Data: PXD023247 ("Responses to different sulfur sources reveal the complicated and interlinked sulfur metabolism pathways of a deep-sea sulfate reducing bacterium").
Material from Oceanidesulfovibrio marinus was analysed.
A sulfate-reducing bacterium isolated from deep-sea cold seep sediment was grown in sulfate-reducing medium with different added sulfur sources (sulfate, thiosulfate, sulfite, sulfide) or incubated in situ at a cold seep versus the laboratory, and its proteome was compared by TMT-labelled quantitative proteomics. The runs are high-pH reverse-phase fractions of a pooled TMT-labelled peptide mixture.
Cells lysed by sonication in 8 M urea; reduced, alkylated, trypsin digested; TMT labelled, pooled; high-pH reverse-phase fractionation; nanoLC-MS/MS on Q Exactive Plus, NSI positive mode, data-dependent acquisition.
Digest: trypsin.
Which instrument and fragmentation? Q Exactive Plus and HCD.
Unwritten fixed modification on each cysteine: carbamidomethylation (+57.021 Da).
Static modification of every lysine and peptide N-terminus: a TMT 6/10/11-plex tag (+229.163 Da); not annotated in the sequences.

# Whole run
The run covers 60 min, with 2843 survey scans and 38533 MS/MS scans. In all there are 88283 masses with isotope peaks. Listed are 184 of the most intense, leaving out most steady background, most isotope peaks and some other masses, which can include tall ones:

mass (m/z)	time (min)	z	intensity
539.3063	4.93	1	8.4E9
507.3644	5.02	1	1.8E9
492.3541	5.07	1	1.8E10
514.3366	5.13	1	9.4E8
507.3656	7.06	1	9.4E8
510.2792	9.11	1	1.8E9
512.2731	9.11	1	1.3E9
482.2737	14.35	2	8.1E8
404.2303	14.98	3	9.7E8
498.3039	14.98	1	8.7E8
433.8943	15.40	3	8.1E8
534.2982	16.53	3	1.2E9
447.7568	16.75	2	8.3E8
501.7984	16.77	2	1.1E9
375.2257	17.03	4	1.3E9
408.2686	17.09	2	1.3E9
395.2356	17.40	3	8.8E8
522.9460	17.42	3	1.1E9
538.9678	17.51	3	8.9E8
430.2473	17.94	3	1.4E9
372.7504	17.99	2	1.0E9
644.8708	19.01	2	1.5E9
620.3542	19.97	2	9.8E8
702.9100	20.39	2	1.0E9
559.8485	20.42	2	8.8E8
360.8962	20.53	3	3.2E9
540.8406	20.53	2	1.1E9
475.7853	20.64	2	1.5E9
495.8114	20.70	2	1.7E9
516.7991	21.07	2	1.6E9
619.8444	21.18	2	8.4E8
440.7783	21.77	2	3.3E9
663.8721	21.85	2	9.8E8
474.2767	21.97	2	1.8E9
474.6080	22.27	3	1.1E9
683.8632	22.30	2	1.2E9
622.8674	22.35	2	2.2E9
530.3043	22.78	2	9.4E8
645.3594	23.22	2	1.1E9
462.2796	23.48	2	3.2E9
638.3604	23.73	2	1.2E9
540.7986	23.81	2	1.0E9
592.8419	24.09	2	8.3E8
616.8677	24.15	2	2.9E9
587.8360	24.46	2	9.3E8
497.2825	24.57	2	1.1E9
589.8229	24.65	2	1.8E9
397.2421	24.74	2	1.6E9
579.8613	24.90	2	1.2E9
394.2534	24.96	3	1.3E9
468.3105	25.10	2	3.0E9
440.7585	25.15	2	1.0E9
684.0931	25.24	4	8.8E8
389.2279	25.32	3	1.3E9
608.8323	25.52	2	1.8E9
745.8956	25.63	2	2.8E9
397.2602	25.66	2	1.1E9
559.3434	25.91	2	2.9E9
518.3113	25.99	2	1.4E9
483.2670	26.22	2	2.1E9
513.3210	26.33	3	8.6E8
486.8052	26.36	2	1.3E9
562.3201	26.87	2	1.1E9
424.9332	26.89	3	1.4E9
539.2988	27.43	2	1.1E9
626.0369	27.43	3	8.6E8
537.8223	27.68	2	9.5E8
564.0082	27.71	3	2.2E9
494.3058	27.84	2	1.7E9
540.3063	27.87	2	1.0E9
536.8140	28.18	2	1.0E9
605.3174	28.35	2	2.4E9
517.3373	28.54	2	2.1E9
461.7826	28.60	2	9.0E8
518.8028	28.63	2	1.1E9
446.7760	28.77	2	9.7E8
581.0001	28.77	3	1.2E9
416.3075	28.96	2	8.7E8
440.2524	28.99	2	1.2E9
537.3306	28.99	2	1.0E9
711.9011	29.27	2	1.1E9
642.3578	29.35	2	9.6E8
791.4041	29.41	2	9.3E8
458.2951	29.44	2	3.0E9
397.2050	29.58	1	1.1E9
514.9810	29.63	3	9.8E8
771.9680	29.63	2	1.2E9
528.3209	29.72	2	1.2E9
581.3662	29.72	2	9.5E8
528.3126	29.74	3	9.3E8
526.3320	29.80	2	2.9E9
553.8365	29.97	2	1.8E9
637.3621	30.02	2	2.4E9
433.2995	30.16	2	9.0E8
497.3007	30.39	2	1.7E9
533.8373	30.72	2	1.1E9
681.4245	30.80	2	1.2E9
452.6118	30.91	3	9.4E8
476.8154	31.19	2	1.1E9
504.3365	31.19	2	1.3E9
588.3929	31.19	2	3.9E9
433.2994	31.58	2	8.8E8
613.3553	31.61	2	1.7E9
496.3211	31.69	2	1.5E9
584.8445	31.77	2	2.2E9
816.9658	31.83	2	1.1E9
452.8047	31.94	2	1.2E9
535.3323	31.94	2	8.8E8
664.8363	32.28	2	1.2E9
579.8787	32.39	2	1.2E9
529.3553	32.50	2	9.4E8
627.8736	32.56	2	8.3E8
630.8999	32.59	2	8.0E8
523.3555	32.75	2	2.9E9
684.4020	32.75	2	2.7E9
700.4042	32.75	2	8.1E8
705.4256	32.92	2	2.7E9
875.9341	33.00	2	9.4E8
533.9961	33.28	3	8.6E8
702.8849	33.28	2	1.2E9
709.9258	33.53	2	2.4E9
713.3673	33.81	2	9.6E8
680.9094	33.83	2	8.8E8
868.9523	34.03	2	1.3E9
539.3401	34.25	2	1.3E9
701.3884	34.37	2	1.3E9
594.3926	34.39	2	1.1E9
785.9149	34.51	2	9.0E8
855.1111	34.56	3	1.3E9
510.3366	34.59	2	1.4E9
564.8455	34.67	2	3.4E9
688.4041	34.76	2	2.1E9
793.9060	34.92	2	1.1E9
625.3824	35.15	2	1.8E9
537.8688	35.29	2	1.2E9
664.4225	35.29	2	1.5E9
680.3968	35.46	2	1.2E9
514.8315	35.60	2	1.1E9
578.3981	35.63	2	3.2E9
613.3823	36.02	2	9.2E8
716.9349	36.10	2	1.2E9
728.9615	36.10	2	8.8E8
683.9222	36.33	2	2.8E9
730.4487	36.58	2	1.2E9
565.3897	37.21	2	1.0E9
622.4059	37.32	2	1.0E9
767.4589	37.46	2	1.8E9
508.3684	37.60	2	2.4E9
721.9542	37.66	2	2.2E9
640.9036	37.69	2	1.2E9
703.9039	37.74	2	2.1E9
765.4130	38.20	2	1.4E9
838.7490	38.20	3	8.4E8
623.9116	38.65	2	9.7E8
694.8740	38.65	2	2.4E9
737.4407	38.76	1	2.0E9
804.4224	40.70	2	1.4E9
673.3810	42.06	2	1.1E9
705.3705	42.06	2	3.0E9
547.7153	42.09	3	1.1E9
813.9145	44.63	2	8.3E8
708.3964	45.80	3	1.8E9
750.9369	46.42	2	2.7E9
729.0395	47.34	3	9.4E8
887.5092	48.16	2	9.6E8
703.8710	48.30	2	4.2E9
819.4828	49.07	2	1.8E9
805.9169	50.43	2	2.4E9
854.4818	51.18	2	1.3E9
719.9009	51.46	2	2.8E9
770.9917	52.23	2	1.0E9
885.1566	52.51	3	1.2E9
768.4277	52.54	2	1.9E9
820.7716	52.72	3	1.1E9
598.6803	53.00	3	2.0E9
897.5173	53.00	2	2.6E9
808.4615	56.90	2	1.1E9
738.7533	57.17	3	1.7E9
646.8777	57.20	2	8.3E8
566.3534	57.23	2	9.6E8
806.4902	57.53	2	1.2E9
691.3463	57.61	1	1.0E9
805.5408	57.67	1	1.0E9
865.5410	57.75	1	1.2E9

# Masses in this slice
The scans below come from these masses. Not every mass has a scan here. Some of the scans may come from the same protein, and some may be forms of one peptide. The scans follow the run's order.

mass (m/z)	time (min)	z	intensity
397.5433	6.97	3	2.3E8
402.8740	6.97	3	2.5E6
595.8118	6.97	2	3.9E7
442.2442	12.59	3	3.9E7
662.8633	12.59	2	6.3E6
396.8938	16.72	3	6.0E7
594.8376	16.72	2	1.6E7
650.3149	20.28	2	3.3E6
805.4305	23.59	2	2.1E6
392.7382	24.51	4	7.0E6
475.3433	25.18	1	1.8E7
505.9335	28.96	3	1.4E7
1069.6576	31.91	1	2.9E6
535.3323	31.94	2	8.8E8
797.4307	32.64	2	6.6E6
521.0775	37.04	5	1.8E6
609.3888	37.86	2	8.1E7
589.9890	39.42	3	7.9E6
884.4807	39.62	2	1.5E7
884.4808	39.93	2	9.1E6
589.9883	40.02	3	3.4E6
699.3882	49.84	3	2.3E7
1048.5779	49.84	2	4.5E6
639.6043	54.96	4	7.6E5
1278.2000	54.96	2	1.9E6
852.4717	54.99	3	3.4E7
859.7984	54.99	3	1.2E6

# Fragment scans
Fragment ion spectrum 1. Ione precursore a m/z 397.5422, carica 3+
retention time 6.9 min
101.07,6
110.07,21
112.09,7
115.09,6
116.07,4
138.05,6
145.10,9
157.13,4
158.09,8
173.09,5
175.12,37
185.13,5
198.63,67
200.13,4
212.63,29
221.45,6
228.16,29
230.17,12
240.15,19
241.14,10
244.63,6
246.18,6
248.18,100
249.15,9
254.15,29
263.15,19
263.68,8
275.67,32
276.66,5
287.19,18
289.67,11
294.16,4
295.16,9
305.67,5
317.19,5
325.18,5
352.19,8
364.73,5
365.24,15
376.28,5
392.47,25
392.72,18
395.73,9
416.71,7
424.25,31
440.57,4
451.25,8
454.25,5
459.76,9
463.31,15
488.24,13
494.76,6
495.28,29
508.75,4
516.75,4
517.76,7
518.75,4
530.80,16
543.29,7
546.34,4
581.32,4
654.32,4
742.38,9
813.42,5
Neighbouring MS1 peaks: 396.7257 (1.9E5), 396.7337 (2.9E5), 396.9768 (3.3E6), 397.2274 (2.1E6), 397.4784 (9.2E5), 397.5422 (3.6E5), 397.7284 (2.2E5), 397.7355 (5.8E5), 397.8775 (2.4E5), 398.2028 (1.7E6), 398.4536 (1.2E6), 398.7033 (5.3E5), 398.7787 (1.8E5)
Candidate sequences:
1) EMGRPSER: probable
From: Polyribonucleotide nucleotidyltransferase (pnp, A0ABX6NLN8)
Matched peaks: 175.12 (y1), 488.24 (y4), 230.17 (intact tag), 158.09 (y1-NH3), 352.19 (b4^2), 416.71 (y7^2), 112.09 (imm. R-NH3), 244.63 (y4^2), 508.75 (b7^2)

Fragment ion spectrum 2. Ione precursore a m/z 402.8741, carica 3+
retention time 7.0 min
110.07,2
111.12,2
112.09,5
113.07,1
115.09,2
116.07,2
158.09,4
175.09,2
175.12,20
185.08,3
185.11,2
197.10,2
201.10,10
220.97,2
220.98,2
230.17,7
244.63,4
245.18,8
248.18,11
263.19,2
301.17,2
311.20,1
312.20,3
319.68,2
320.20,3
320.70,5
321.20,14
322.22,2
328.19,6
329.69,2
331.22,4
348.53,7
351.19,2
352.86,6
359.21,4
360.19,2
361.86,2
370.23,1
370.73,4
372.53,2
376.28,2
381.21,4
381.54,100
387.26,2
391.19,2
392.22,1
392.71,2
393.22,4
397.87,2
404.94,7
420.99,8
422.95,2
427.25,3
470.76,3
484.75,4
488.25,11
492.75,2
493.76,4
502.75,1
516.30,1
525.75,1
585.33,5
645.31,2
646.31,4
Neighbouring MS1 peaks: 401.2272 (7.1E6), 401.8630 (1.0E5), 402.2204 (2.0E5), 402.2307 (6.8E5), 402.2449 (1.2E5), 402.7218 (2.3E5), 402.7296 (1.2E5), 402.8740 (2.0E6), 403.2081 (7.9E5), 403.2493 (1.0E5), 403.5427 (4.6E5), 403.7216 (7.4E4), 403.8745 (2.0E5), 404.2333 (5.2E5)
Compared with scan 1, this peptide measures about 16.00 Da heavier. Recurring here: scan 1's y1, y4 and y4^2. Moved by the same mass, divided by the ion's charge: that scan's b4^2 to 360.19.
Candidate sequences:
1) EM[Oxidation]GRPSER: secure
From: Polyribonucleotide nucleotidyltransferase (pnp, A0ABX6NLN8)
Matched peaks: 381.54 (p-CH4SO^3), 175.12 (y1), 488.25 (y4), 230.17 (intact tag), 112.09 (imm. R-NH3), 244.63 (y4^2), 331.22 (a1), 359.21 (b1), 158.09 (y1-NH3), 391.19 (y3), 360.19 (b4^2), 351.19 (y6^2)

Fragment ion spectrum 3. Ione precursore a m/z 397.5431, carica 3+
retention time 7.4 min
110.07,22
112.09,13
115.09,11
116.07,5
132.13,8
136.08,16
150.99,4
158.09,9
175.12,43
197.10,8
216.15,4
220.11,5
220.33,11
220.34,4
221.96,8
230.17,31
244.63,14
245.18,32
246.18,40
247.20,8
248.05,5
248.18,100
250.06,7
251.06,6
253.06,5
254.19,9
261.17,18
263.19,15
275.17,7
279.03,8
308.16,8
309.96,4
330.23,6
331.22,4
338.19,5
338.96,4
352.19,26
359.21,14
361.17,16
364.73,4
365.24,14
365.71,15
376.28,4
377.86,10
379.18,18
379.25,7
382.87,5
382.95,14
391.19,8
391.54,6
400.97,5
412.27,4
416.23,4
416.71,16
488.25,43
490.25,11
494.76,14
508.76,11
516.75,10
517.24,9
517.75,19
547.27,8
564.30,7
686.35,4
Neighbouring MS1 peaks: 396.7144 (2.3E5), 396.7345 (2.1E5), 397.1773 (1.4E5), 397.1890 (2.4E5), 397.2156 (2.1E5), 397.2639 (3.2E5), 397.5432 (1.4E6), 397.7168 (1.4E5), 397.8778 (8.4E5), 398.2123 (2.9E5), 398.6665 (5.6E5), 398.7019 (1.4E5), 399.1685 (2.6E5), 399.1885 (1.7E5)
The same precursor as scan 1. Shared peaks include scan 1's b4^2, b7^2, y1, y4, y4^2 and y7^2.
Candidate sequences:
1) EMGRPSER: secure
From: Polyribonucleotide nucleotidyltransferase (pnp, A0ABX6NLN8)
Matched peaks: 488.25 (y4), 175.12 (y1), 230.17 (intact tag), 352.19 (b4^2), 416.71 (y7^2), 359.21 (b1), 244.63 (y4^2), 112.09 (imm. R-NH3), 490.25 (b2), 508.76 (b7^2), 158.09 (y1-NH3), 391.19 (y3), 547.27 (b3), 391.54 (p-H2O^3), 686.35 (b4-NH3), 331.22 (a1)

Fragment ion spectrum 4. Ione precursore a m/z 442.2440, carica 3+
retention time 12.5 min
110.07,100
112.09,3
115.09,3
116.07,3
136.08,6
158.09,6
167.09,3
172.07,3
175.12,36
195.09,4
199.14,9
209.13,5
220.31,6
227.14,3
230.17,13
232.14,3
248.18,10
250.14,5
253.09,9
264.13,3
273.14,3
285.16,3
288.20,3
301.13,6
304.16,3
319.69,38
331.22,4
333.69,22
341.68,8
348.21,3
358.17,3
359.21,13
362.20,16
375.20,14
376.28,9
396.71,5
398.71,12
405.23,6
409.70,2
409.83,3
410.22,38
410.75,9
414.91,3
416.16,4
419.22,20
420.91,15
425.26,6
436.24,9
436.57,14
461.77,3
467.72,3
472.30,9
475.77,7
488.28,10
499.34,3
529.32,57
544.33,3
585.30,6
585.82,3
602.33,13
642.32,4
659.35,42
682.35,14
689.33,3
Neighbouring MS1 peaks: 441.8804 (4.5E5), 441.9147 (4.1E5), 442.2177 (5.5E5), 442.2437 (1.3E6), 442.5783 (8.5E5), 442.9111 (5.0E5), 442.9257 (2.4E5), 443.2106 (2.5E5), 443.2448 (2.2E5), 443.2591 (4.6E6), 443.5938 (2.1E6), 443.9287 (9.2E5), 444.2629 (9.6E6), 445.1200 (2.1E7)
Candidate sequences:
1) EIGHGNLAER: secure
From: Polyribonucleotide nucleotidyltransferase (pnp, A0ABX6NLN8)
Matched peaks: 110.07 (imm. H), 529.32 (b3), 659.35 (y6), 410.22 (b6-H2O^2), 175.12 (y1), 333.69 (b4^2), 419.22 (b6^2), 362.20 (b5^2), 375.20 (y3), 436.57 (p-NH3^3), 602.33 (y5), 230.17 (intact tag), 359.21 (b1), 398.71 (y7^2), 488.28 (y4), 436.24 (p-H2O^3), 472.30 (b2), 475.77 (b7^2), 585.30 (y5-NH3), 158.09 (y1-NH3), 331.22 (a1), 642.32 (y6-NH3), 195.09 (internal-GH), 167.09 (internal-GH-CO), 304.16 (y2), 112.09 (imm. R-NH3), 358.17 (y3-NH3), 285.16 (internal-GNL), 172.07 (internal-GN)

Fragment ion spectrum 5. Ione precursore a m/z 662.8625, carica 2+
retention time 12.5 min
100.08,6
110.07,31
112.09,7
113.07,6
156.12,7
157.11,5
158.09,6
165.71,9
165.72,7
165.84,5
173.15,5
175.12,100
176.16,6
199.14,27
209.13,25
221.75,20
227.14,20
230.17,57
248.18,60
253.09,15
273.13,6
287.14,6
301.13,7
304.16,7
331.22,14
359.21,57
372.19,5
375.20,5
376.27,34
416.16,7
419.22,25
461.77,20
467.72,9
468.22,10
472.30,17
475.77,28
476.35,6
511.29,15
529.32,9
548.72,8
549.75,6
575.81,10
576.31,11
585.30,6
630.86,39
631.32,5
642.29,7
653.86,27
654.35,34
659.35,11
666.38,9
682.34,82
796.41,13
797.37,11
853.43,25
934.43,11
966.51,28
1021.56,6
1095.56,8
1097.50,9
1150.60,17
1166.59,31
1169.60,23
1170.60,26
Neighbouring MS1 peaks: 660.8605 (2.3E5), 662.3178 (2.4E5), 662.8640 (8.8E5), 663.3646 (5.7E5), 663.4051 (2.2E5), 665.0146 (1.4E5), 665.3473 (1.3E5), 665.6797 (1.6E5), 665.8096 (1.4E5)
Same neutral mass as scan 4, in a different charge state and at about the same time. Shared peaks include scan 4's b2, b3, b6^2, b7^2, y1, y2, y3 and y6.
Candidate sequences:
1) EIGHGNLAER: secure
From: Polyribonucleotide nucleotidyltransferase (pnp, A0ABX6NLN8)
Matched peaks: 175.12 (y1), 230.17 (intact tag), 359.21 (b1), 654.35 (p-NH3^2), 110.07 (imm. H), 966.51 (y9), 475.77 (b7^2), 653.86 (p-H2O^2), 419.22 (b6^2), 853.43 (y8), 1150.60 (b9), 472.30 (b2), 511.29 (b8^2), 331.22 (a1), 796.41 (y7), 576.31 (b9^2+i), 659.35 (y6), 575.81 (b9^2), 666.38 (b4), 529.32 (b3), 112.09 (imm. R-NH3), 304.16 (y2), 158.09 (y1-NH3), 585.30 (y5-NH3), 1021.56 (b8), 287.14 (y2-NH3), 375.20 (y3), 157.11 (y1-H2O)

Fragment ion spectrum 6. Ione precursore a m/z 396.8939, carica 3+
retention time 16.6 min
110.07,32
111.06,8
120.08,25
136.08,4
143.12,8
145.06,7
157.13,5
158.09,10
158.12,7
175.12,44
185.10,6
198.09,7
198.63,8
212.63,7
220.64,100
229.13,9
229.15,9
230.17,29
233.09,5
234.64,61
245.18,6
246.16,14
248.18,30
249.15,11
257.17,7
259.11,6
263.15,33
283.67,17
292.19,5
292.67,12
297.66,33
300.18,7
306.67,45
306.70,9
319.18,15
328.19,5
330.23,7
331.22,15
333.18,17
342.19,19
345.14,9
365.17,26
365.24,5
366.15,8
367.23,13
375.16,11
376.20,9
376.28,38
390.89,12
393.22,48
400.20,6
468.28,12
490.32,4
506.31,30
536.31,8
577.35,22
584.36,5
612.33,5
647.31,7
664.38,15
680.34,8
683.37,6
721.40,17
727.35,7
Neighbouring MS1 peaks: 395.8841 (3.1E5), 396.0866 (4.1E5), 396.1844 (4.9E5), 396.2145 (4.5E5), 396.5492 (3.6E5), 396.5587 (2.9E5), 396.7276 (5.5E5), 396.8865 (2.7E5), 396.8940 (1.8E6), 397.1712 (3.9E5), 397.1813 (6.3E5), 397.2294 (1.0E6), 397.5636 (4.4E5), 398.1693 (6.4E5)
Candidate sequences:
1) THGSALFAR: secure
From: Polyribonucleotide nucleotidyltransferase (pnp, A0ABX6NLN8)
Matched peaks: 234.64 (b2^2), 393.22 (y3), 306.67 (b4^2), 175.12 (y1), 263.15 (b3^2), 297.66 (b4-H2O^2), 110.07 (imm. H), 506.31 (y4), 230.17 (intact tag), 120.08 (imm. F), 577.35 (y5), 342.19 (b5^2), 721.40 (y7), 333.18 (b5-H2O^2), 331.22 (b1), 664.38 (y6), 246.16 (y2), 390.89 (p-H2O^3), 468.28 (b2), 158.09 (y1-NH3), 376.20 (y3-NH3), 229.13 (y2-NH3), 145.06 (internal-GS), 683.37 (b5), 612.33 (b4)

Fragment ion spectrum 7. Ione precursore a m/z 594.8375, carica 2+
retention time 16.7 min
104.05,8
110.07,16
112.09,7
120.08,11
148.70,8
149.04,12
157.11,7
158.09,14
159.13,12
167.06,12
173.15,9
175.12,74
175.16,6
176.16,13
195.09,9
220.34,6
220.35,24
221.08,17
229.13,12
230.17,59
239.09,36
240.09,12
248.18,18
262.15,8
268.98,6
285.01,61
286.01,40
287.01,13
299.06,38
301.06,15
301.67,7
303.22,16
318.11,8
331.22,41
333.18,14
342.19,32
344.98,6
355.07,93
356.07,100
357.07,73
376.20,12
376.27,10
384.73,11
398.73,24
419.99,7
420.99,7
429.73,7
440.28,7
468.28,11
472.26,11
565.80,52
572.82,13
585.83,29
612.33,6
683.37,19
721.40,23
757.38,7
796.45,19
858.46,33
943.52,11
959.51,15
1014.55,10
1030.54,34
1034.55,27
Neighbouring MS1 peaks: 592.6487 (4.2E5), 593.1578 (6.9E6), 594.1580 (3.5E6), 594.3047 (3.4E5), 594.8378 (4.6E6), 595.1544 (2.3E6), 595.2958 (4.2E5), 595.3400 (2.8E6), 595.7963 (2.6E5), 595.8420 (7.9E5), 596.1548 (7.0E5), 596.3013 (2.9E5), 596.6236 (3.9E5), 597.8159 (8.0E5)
The same neutral mass as scan 6, in a different charge state and at about the same time. The peaks in common include that scan's b1, b2, b4, b5, b5^2, y1 and y7.
Candidate sequences:
1) THGSALFAR: secure
From: Polyribonucleotide nucleotidyltransferase (pnp, A0ABX6NLN8)
Matched peaks: 175.12 (y1), 230.17 (intact tag), 331.22 (b1), 858.46 (y8), 342.19 (b5^2), 585.83 (p-H2O^2), 398.73 (b6^2), 721.40 (y7), 683.37 (b5), 796.45 (b6), 110.07 (imm. H), 303.22 (a1), 158.09 (y1-NH3), 333.18 (b5-H2O^2), 229.13 (y2-NH3), 376.20 (y3-NH3), 468.28 (b2), 120.08 (imm. F), 943.52 (b7), 472.26 (b7^2), 1014.55 (b8), 112.09 (imm. R-NH3), 440.28 (a2), 429.73 (y8^2), 157.11 (y1-H2O), 612.33 (b4)

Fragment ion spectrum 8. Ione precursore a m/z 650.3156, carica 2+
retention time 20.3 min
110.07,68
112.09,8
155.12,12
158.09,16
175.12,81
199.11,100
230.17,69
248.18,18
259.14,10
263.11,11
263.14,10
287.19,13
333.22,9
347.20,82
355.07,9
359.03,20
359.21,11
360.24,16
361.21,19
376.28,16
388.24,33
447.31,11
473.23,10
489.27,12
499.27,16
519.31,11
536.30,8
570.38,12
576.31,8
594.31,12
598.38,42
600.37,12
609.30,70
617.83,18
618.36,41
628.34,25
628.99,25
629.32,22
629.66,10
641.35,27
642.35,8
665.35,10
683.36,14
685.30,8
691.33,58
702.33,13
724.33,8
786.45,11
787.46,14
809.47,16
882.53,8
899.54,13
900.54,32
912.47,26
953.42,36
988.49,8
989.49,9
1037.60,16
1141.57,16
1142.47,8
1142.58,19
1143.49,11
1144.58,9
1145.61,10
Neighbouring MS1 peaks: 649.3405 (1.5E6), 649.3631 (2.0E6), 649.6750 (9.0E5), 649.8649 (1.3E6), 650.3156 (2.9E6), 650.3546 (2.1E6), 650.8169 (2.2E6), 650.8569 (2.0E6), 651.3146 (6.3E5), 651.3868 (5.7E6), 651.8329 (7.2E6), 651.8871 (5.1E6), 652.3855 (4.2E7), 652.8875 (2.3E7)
Candidate sequences:
1) MQSN[Deamidated]FDATR: secure
From: Polyribonucleotide nucleotidyltransferase (pnp, A0ABX6NLN8)
Matched peaks: 347.20 (y3), 175.12 (y1), 609.30 (y5), 230.17 (intact tag), 691.33 (b4), 953.42 (b6), 361.21 (b1), 158.09 (y1-NH3), 489.27 (b2), 259.14 (y2-NH3), 333.22 (a1), 112.09 (imm. R-NH3), 724.33 (y6), 576.31 (b3)

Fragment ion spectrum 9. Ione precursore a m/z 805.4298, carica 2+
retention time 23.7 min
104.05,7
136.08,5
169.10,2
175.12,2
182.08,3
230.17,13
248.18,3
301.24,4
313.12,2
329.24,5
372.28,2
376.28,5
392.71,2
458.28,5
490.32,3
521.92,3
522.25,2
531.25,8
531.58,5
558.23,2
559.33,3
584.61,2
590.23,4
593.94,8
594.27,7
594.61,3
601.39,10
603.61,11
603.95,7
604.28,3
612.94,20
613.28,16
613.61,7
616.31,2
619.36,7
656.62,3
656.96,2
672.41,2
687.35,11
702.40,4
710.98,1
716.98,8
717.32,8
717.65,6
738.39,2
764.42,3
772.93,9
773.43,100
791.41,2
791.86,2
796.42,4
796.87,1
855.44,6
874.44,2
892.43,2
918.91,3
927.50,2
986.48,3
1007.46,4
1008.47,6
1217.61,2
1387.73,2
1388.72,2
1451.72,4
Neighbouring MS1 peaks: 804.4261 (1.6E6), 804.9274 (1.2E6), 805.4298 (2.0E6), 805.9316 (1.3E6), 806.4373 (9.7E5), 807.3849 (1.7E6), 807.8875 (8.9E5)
Candidate sequences:
1) VETLM[Oxidation]GDENK: probable
From: Polyribonucleotide nucleotidyltransferase (pnp, A0ABX6NLN8)
Matched peaks: 773.43 (p-CH4SO^2), 230.17 (intact tag), 104.05 (imm. M), 619.36 (y3), 458.28 (b2), 329.24 (b1), 376.28 (y1), 796.42 (p-H2O^2), 301.24 (a1), 490.32 (y2), 559.33 (b3), 791.41 (y5), 672.41 (b4), 874.44 (y6-CH4SO), 927.50 (b7-CH4SO)

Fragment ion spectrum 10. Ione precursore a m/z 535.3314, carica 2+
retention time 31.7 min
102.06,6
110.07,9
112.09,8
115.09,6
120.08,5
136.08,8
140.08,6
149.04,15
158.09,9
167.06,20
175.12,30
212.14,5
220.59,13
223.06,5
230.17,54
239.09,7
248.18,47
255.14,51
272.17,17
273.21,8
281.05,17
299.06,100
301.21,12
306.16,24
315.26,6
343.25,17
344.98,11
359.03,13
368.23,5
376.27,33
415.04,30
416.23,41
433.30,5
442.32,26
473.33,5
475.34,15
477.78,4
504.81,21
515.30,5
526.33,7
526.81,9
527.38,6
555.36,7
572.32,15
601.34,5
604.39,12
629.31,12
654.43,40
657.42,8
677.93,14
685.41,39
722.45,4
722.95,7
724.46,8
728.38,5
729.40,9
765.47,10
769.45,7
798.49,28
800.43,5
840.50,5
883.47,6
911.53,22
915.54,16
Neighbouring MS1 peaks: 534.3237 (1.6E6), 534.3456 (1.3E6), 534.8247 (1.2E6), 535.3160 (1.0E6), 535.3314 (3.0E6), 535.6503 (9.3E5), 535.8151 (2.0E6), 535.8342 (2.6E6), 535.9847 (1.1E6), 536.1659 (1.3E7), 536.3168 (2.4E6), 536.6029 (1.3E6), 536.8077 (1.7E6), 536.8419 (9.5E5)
Candidate sequences:
1) ADVGLLPR: secure
From: Polyribonucleotide nucleotidyltransferase (pnp, A0ABX6NLN8)
Matched peaks: 230.17 (intact tag), 255.14 (y2-NH3), 416.23 (b2), 654.43 (y6), 685.41 (b5), 175.12 (y1), 798.49 (b6), 272.17 (y2), 572.32 (b4), 301.21 (b1), 158.09 (y1-NH3), 273.21 (a1), 657.42 (a5), 112.09 (imm. R-NH3), 555.36 (y5), 769.45 (y7), 526.33 (p-H2O^2), 515.30 (b3), 368.23 (y3-NH3)

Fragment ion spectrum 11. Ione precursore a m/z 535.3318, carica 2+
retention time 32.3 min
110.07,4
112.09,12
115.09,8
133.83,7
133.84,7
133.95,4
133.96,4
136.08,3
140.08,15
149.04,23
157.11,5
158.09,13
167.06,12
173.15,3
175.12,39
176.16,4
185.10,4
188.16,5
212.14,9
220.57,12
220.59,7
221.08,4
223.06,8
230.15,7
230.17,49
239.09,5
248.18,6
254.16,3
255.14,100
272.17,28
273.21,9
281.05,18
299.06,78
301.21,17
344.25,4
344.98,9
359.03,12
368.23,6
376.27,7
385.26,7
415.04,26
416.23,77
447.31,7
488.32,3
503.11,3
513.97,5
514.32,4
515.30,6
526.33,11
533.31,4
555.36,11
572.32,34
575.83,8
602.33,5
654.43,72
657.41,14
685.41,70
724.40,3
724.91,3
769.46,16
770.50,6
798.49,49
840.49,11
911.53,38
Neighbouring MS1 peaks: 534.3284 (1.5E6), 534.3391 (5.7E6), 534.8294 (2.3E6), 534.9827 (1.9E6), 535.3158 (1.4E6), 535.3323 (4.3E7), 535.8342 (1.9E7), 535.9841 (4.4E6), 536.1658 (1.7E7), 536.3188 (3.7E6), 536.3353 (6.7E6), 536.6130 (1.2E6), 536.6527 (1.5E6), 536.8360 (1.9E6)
The same precursor as scan 10. Recurring here: scan 10's b4, b5, b6, y1, y2, y5, y6 and y7.
Candidate sequences:
1) ADVGLLPR: secure
From: Polyribonucleotide nucleotidyltransferase (pnp, A0ABX6NLN8)
Matched peaks: 255.14 (y2-NH3), 416.23 (b2), 654.43 (y6), 685.41 (b5), 798.49 (b6), 230.17 (intact tag), 175.12 (y1), 572.32 (b4), 272.17 (y2), 301.21 (b1), 769.46 (y7), 657.41 (a5), 158.09 (y1-NH3), 112.09 (imm. R-NH3), 555.36 (y5), 526.33 (p-H2O^2), 273.21 (a1), 385.26 (y3), 368.23 (y3-NH3), 515.30 (b3), 770.50 (a6), 157.11 (y1-H2O), 254.16 (y2-H2O)

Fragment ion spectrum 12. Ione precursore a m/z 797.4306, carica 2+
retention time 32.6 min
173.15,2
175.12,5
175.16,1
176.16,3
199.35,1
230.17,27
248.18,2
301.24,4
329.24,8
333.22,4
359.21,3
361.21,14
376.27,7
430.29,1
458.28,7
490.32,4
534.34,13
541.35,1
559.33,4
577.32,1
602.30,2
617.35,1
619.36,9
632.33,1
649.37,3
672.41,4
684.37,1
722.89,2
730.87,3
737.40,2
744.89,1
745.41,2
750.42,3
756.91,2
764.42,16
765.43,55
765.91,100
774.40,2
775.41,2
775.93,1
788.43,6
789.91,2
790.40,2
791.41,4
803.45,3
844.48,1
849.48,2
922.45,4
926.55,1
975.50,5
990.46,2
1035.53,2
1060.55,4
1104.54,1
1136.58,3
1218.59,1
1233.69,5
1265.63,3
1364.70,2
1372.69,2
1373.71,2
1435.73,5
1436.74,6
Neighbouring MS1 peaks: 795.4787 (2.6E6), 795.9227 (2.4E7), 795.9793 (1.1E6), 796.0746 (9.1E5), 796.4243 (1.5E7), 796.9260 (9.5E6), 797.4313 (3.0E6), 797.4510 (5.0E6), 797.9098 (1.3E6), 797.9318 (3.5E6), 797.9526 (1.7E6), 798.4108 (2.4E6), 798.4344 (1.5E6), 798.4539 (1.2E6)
Against scan 9, this peptide measures about 16.00 Da lighter. The peaks in common include that scan's b1, b2, b3, b4, y1, y2, y3 and y5.
Candidate sequences:
1) VETLMGDENK: secure
From: Polyribonucleotide nucleotidyltransferase (pnp, A0ABX6NLN8)
Matched peaks: 230.17 (intact tag), 619.36 (y3), 329.24 (b1), 458.28 (b2), 376.27 (y1), 788.43 (p-H2O^2), 975.50 (b7), 559.33 (b3), 791.41 (y5), 301.24 (a1), 490.32 (y2), 922.45 (y6), 672.41 (b4), 803.45 (b5), 1136.58 (y8), 1265.63 (y9), 1035.53 (y7), 1104.54 (b8), 430.29 (a2), 1218.59 (b9)

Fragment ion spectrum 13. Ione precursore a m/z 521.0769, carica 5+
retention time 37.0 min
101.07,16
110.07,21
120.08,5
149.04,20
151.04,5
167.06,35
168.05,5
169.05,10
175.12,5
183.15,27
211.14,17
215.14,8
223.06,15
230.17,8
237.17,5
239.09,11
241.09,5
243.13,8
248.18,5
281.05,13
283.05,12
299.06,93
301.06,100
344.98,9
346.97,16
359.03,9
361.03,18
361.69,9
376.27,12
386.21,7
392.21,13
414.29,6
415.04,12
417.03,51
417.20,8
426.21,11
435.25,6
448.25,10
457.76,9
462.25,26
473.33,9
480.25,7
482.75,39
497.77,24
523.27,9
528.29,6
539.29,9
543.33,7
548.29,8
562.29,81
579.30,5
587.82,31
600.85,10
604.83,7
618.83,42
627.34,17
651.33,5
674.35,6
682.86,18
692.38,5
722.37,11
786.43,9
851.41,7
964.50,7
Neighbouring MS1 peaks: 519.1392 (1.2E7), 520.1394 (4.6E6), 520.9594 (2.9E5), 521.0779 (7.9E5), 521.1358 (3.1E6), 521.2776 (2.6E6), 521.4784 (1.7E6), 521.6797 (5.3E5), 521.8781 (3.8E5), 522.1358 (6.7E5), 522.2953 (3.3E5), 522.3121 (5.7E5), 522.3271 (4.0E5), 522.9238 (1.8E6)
Candidate sequences:
1) AIEWGHAELQPLLQAQHQM[Oxidation]R: probable
From: Polyribonucleotide nucleotidyltransferase (pnp, A0ABX6NLN8)
Matched peaks: 562.29 (b8^2), 618.83 (b9^2), 462.25 (b6^2), 497.77 (b7^2), 110.07 (imm. H), 682.86 (b10^2), 101.07 (imm. Q), 722.37 (y6-CH4SO), 523.27 (y4-CH4SO), 786.43 (b5), 230.17 (intact tag), 386.21 (y3-CH4SO), 543.33 (b3), 674.35 (b10-NH3^2), 414.29 (b2), 175.12 (y1), 651.33 (y5-CH4SO)

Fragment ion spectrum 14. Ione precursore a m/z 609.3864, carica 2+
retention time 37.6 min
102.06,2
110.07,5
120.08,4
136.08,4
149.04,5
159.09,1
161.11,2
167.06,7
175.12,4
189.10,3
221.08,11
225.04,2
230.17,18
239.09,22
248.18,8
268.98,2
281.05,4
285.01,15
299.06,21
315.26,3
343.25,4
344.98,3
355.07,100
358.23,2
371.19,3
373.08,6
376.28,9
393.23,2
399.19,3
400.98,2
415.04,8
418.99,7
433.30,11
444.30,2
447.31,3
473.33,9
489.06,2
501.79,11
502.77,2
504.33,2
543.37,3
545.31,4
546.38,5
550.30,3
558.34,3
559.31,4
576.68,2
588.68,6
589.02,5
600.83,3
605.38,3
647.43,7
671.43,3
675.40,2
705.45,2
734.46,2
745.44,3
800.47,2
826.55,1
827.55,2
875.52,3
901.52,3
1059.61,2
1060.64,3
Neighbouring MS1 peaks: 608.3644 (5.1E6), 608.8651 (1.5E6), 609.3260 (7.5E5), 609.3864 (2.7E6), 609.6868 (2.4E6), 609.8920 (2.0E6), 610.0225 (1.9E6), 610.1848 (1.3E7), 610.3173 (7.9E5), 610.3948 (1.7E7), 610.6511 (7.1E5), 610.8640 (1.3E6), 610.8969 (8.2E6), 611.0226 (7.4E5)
Candidate sequences:
1) LTVNAGGK: probable
From: Polyribonucleotide nucleotidyltransferase (pnp, A0ABX6NLN8)
Matched peaks: 230.17 (intact tag), 433.30 (y2), 376.28 (y1), 343.25 (b1), 315.26 (a1), 543.37 (b3), 875.52 (y7), 675.40 (y5), 444.30 (b2)

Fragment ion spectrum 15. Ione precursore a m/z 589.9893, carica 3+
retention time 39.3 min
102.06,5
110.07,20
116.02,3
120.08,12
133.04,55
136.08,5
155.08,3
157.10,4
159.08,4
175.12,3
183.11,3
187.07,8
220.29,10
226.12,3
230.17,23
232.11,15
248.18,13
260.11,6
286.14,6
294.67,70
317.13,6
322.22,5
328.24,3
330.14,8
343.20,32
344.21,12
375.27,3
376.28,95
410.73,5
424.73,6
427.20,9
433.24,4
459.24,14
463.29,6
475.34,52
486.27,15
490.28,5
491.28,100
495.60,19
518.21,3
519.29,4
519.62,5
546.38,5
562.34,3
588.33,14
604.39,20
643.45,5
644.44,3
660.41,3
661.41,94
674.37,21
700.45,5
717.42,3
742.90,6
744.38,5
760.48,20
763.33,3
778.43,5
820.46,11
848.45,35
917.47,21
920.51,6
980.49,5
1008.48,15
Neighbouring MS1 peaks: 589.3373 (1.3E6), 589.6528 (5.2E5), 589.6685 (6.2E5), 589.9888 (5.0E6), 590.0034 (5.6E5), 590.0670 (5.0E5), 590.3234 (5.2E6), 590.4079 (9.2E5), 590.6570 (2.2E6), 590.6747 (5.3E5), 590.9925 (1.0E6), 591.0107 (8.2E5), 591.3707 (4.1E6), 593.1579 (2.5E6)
Candidate sequences:
1) NFPPYCVGEVK: secure
From: Polyribonucleotide nucleotidyltransferase (pnp, A0ABX6NLN8)
Matched peaks: 491.28 (b2), 376.28 (y1), 661.41 (y4), 133.04 (imm. C(cam)), 475.34 (y2), 848.45 (b5), 230.17 (intact tag), 760.48 (y5), 604.39 (y3), 232.11 (internal-CV-CO), 1008.48 (b6), 588.33 (b3), 344.21 (b1), 120.08 (imm. F), 820.46 (a5), 187.07 (internal-GE), 463.29 (a2), 920.51 (y6), 286.14 (internal-VGE), 260.11 (internal-CV), 317.13 (internal-CVG), 136.08 (imm. Y), 102.06 (imm. E), 980.49 (a6), 157.10 (internal-VG), 159.08 (internal-GE-CO)

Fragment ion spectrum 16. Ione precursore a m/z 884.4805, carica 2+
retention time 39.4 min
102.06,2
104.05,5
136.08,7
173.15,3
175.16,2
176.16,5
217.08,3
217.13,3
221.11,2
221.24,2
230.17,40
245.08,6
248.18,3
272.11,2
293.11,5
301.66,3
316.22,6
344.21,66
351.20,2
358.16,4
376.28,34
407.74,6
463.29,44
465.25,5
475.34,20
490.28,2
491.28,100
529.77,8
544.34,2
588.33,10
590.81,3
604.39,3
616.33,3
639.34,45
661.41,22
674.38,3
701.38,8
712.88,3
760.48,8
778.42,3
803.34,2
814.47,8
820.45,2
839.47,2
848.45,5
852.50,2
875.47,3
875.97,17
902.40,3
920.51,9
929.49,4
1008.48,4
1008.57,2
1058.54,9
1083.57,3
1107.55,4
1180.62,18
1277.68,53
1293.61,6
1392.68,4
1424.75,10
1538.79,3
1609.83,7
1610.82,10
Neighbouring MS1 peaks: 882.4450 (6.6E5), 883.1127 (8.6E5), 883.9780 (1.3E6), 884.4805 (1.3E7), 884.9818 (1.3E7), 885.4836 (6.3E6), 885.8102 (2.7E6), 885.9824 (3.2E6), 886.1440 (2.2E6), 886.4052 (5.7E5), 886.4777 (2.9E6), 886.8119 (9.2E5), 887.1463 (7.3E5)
Same neutral mass as scan 15, in a different charge state and at about the same time. Shared peaks include scan 15's b5, b6, y1, y2, y3, y4, y5 and y6.
Candidate sequences:
1) NFPPYCVGEVK: secure
From: Polyribonucleotide nucleotidyltransferase (pnp, A0ABX6NLN8)
Matched peaks: 491.28 (b2), 344.21 (b1), 1277.68 (y9), 639.34 (y9^2), 463.29 (a2), 230.17 (intact tag), 376.28 (y1), 661.41 (y4), 475.34 (y2), 1180.62 (y8), 875.97 (p-NH3^2), 588.33 (b3), 1424.75 (y10), 920.51 (y6), 760.48 (y5), 136.08 (imm. Y), 316.22 (a1), 1293.61 (b9), 848.45 (b5), 1392.68 (b10), 1107.55 (b7), 1008.48 (b6), 590.81 (y8^2), 875.47 (p-H2O^2), 712.88 (y10^2), 1083.57 (y7), 604.39 (y3), 102.06 (imm. E), 820.45 (a5)

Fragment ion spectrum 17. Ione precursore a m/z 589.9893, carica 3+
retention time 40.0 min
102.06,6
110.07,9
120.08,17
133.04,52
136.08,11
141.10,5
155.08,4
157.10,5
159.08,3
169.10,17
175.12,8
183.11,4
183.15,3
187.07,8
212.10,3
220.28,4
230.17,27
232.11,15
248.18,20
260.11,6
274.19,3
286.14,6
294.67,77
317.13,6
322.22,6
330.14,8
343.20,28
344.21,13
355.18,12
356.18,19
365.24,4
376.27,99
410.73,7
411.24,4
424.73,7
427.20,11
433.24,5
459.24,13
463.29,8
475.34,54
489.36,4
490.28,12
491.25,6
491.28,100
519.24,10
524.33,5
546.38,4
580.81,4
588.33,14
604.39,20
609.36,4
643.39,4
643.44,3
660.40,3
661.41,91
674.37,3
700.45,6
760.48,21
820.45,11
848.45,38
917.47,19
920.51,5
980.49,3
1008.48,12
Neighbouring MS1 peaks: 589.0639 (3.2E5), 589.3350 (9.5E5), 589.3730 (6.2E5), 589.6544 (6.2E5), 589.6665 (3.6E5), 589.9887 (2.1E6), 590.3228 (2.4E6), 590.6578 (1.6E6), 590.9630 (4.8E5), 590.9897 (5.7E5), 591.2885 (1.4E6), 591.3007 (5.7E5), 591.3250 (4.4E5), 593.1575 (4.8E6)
The same precursor as scan 15. Shared peaks include that scan's b5, b6, y1, y2, y3, y4, y5 and y6.
Candidate sequences:
1) NFPPYCVGEVK: secure
From: Polyribonucleotide nucleotidyltransferase (pnp, A0ABX6NLN8)
Matched peaks: 491.28 (b2), 376.27 (y1), 661.41 (y4), 475.34 (y2), 133.04 (imm. C(cam)), 848.45 (b5), 230.17 (intact tag), 760.48 (y5), 604.39 (y3), 120.08 (imm. F), 232.11 (internal-CV-CO), 588.33 (b3), 344.21 (b1), 1008.48 (b6), 136.08 (imm. Y), 820.45 (a5), 463.29 (a2), 187.07 (internal-GE), 102.06 (imm. E), 317.13 (internal-CVG), 260.11 (internal-CV), 286.14 (internal-VGE), 920.51 (y6), 157.10 (internal-VG), 643.39 (y4-H2O), 980.49 (a6), 159.08 (internal-GE-CO)

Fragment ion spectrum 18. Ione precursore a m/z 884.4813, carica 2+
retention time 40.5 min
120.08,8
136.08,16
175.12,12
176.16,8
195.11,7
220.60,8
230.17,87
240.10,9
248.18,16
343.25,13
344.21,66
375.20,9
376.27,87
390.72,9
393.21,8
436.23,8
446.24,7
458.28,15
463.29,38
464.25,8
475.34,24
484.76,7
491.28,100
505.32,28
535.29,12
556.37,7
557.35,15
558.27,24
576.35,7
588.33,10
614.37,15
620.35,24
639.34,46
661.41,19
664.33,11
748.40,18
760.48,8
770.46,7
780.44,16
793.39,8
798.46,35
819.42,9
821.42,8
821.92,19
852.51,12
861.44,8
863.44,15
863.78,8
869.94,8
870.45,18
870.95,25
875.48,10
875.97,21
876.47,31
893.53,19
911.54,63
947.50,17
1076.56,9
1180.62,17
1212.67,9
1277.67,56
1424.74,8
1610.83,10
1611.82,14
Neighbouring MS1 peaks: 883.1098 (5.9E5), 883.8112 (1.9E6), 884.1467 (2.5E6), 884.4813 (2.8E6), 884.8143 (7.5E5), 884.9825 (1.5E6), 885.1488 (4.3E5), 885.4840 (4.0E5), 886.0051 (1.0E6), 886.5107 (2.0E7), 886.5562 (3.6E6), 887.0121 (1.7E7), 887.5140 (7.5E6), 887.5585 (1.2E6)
The same precursor as scan 16. Shared peaks include scan 16's y1, y2, y4, y5, y8, y9, y9^2 and y10.
Candidate sequences:
1) NFPPYCVGEVK: secure
From: Polyribonucleotide nucleotidyltransferase (pnp, A0ABX6NLN8)
Matched peaks: 491.28 (b2), 230.17 (intact tag), 376.27 (y1), 344.21 (b1), 1277.67 (y9), 639.34 (y9^2), 463.29 (a2), 876.47 (p-NH3^2+i), 475.34 (y2), 875.97 (p-NH3^2), 661.41 (y4), 1180.62 (y8), 136.08 (imm. Y), 588.33 (b3), 875.48 (p-H2O^2), 1424.74 (y10), 760.48 (y5), 120.08 (imm. F), 195.11 (internal-PP)

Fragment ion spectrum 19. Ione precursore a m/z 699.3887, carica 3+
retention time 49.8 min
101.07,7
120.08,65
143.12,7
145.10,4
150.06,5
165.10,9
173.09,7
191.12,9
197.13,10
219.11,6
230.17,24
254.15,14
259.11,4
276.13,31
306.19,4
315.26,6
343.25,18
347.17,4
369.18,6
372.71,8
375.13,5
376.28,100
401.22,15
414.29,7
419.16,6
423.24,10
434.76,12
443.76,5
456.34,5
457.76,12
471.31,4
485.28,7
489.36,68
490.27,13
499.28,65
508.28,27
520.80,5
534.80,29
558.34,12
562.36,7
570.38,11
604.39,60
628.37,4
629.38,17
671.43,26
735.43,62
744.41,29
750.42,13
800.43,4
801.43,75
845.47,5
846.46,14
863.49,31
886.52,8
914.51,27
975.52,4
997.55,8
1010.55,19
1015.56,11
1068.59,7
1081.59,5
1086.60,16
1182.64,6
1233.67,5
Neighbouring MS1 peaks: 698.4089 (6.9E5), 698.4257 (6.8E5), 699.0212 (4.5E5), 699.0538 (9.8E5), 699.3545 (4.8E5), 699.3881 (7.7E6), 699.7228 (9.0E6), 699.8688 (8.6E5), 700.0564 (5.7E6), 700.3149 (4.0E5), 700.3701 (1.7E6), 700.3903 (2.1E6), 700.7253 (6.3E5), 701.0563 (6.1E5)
Candidate sequences:
1) IAGSADGITAFQMDIK: secure
From: Polyribonucleotide nucleotidyltransferase (pnp, A0ABX6NLN8)
Matched peaks: 376.28 (y1), 801.43 (b7), 489.36 (y2), 120.08 (imm. F), 735.43 (y4), 604.39 (y3), 276.13 (internal-FQ), 863.49 (y5), 744.41 (b6), 914.51 (b8), 230.17 (intact tag), 1010.55 (y6), 343.25 (b1), 629.38 (b5), 1086.60 (b10), 846.46 (y5-NH3), 558.34 (b4), 1015.56 (b9), 423.24 (y5-H2O^2), 191.12 (internal-AF-CO), 997.55 (b9-H2O), 886.52 (a8), 101.07 (imm. Q), 173.09 (internal-TA), 1068.59 (b10-H2O), 414.29 (b2), 219.11 (internal-AF), 1182.64 (y8), 315.26 (a1), 1081.59 (y7), 375.13 (internal-QMD), 1233.67 (b11), 845.47 (y5-H2O), 145.10 (internal-TA-CO), 471.31 (b3), 347.17 (internal-AFQ)

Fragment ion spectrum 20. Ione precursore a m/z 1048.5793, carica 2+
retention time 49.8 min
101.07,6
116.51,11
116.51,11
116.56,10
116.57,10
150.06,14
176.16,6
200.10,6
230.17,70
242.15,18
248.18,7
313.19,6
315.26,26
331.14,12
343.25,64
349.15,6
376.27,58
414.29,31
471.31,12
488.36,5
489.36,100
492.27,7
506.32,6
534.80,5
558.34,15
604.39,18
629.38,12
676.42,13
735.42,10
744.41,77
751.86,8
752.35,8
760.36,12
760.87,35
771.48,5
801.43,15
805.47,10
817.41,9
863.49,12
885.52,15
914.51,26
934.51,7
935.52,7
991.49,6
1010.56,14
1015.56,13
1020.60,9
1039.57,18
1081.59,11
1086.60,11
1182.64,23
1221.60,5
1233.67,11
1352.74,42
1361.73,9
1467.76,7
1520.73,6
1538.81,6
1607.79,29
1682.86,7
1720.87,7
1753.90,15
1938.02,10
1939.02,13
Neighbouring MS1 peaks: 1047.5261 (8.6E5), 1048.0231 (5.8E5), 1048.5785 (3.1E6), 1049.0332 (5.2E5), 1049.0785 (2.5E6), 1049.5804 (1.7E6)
The same neutral mass as scan 19, in a different charge state and at about the same time. Shared peaks include that scan's y1, y2, y3, y4, y5, y6, y7 and y8.
Candidate sequences:
1) IAGSADGITAFQMDIK: secure
From: Polyribonucleotide nucleotidyltransferase (pnp, A0ABX6NLN8)
Matched peaks: 489.36 (y2), 744.41 (b6), 230.17 (intact tag), 343.25 (b1), 376.27 (y1), 1352.74 (y10), 414.29 (b2), 1607.79 (b14), 315.26 (a1), 914.51 (b8), 1182.64 (y8), 604.39 (y3), 1039.57 (p-H2O^2), 1753.90 (y15), 801.43 (b7), 558.34 (b4), 1010.56 (y6), 1015.56 (b9), 863.49 (y5), 629.38 (b5), 471.31 (b3), 1086.60 (b10), 1081.59 (y7), 1233.67 (b11), 735.42 (y4), 1361.73 (b12), 1682.86 (y14), 1467.76 (y11), 1720.87 (b15), 101.07 (imm. Q), 1538.81 (y12)

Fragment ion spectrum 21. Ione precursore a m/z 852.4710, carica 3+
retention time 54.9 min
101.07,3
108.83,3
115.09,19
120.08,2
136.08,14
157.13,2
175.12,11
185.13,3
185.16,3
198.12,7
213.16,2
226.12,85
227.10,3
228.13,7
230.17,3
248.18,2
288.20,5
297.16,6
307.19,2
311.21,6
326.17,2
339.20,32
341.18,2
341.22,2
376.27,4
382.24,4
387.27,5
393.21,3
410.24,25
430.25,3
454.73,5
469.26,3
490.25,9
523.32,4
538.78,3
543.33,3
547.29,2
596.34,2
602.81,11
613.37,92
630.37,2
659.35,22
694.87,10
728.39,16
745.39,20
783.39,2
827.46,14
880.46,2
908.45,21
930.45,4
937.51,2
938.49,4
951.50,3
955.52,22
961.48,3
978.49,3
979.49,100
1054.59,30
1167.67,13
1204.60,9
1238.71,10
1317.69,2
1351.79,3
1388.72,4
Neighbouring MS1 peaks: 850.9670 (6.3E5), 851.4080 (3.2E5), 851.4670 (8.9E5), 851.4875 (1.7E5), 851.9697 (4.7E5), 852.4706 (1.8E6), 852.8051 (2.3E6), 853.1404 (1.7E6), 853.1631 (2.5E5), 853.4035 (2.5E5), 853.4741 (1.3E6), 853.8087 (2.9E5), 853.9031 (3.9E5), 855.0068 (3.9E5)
Candidate sequences:
1) AELSDYAPQLAIVQVDPEVIR: secure
From: Polyribonucleotide nucleotidyltransferase (pnp, A0ABX6NLN8)
Matched peaks: 979.49 (b7), 613.37 (y5), 226.12 (internal-PQ), 339.20 (internal-PQL), 1054.59 (y9), 410.24 (internal-APQL), 955.52 (y8), 908.45 (b6), 745.39 (b5), 728.39 (y6), 827.46 (y7), 136.08 (imm. Y), 1167.67 (y10), 175.12 (y1), 1238.71 (y11), 1204.60 (b9), 228.13 (internal-VQ), 198.12 (internal-PQ-CO), 297.16 (internal-APQ), 387.27 (y3), 288.20 (y2), 523.32 (internal-PQLAI), 1388.72 (b11), 938.49 (y8-NH3), 185.13 (internal-LA), 101.07 (imm. Q), 230.17 (intact tag), 543.33 (b3), 951.50 (a7), 469.26 (y8-H2O^2), 1351.79 (y12), 185.16 (internal-IV-CO), 961.48 (b7-H2O), 430.25 (b2), 227.10 (internal-PE), 326.17 (internal-PEV), 213.16 (internal-IV), 596.34 (y5-NH3), 1317.69 (b10), 307.19 (y5^2), 880.46 (a6), 341.22 (internal-IVQ), 937.51 (y8-H2O), 630.37 (b4), 157.13 (internal-LA-CO)

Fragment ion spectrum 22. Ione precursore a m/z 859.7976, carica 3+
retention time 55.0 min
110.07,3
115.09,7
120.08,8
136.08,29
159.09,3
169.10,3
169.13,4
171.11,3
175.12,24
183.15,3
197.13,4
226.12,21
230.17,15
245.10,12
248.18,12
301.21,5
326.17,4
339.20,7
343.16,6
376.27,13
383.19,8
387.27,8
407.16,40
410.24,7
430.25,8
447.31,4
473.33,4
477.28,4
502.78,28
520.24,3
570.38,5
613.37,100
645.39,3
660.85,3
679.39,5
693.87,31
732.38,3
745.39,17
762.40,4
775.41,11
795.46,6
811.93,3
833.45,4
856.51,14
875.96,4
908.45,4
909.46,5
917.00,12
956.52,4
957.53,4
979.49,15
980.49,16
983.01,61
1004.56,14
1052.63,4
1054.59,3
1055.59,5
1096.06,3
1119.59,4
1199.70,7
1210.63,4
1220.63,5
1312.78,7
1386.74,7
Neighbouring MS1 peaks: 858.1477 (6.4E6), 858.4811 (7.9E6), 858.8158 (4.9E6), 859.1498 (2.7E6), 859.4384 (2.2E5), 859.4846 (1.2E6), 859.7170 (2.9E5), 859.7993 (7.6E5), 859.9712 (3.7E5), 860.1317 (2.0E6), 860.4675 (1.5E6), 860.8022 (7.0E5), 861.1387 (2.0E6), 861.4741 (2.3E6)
Candidate sequences: unknown

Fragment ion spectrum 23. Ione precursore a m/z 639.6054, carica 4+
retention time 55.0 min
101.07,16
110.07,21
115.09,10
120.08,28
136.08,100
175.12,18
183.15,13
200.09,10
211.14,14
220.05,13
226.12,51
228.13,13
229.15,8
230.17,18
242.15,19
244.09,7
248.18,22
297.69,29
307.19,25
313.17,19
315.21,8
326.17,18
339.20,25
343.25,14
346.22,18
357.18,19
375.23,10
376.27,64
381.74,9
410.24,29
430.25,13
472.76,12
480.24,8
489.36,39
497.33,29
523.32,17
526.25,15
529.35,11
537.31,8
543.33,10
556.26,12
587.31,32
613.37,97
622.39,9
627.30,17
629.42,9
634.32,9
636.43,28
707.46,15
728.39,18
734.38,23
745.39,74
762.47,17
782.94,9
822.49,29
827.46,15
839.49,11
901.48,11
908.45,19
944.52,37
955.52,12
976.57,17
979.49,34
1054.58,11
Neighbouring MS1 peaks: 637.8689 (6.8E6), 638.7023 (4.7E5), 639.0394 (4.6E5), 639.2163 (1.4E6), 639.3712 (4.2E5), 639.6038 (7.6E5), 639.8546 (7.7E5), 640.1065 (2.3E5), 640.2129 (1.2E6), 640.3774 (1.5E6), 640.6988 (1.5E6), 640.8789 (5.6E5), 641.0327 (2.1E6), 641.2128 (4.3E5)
Same neutral mass as scan 21, at another charge and at about the same time. The peaks in common include that scan's b7, y1, y5, y5^2, y6, y7, y8 and y9.
Candidate sequences:
1) AELSDYAPQLAIVQVDPEVIR: secure
From: Polyribonucleotide nucleotidyltransferase (pnp, A0ABX6NLN8)
Matched peaks: 136.08 (imm. Y), 613.37 (y5), 745.39 (b5), 979.49 (b7), 410.24 (internal-APQL), 307.19 (y5^2), 339.20 (internal-PQL), 908.45 (b6), 326.17 (internal-PEV), 728.39 (y6), 230.17 (intact tag), 175.12 (y1), 523.32 (internal-PQLAI), 101.07 (imm. Q), 827.46 (y7), 430.25 (b2), 955.52 (y8), 1054.58 (y9), 543.33 (b3), 622.39 (internal-PQLAIV)

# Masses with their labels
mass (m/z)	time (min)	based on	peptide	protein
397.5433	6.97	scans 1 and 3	EMGRPSER	pnp
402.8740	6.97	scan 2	EM[Oxidation]GRPSER	pnp
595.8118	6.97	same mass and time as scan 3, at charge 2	EMGRPSER	pnp
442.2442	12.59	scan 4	EIGHGNLAER	pnp
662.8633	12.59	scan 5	EIGHGNLAER	pnp
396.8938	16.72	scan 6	THGSALFAR	pnp
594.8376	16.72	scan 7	THGSALFAR	pnp
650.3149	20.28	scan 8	MQSN[Deamidated]FDATR	pnp
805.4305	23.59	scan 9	VETLM[Oxidation]GDENK	pnp
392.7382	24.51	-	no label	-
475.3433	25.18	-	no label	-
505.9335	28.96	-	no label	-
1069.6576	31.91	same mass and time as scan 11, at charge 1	ADVGLLPR	pnp
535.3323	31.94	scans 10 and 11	ADVGLLPR	pnp
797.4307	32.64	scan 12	VETLMGDENK	pnp
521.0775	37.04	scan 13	AIEWGHAELQPLLQAQHQM[Oxidation]R	pnp
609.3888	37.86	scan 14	LTVNAGGK	pnp
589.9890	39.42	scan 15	NFPPYCVGEVK	pnp
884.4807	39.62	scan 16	NFPPYCVGEVK	pnp
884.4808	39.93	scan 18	NFPPYCVGEVK	pnp
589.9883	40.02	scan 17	NFPPYCVGEVK	pnp
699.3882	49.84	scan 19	IAGSADGITAFQMDIK	pnp
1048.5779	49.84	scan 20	IAGSADGITAFQMDIK	pnp
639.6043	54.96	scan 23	AELSDYAPQLAIVQVDPEVIR	pnp
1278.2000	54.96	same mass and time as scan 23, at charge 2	AELSDYAPQLAIVQVDPEVIR	pnp
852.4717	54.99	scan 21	AELSDYAPQLAIVQVDPEVIR	pnp
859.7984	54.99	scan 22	no label	-

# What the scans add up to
- Scans 1, 2, 3, 4, 5, 6, 7, 8, 9, 10, 11, 12, 13, 14, 15, 16, 17, 18, 19, 20, 21 and 23: 11 peptides of Polyribonucleotide nucleotidyltransferase (pnp, A0ABX6NLN8). These scans cover residues 1-17, 83-90, 207-226, 336-352, 372-381, 388-398, 406-415, 501-516 and 552-572 of its 757 residues.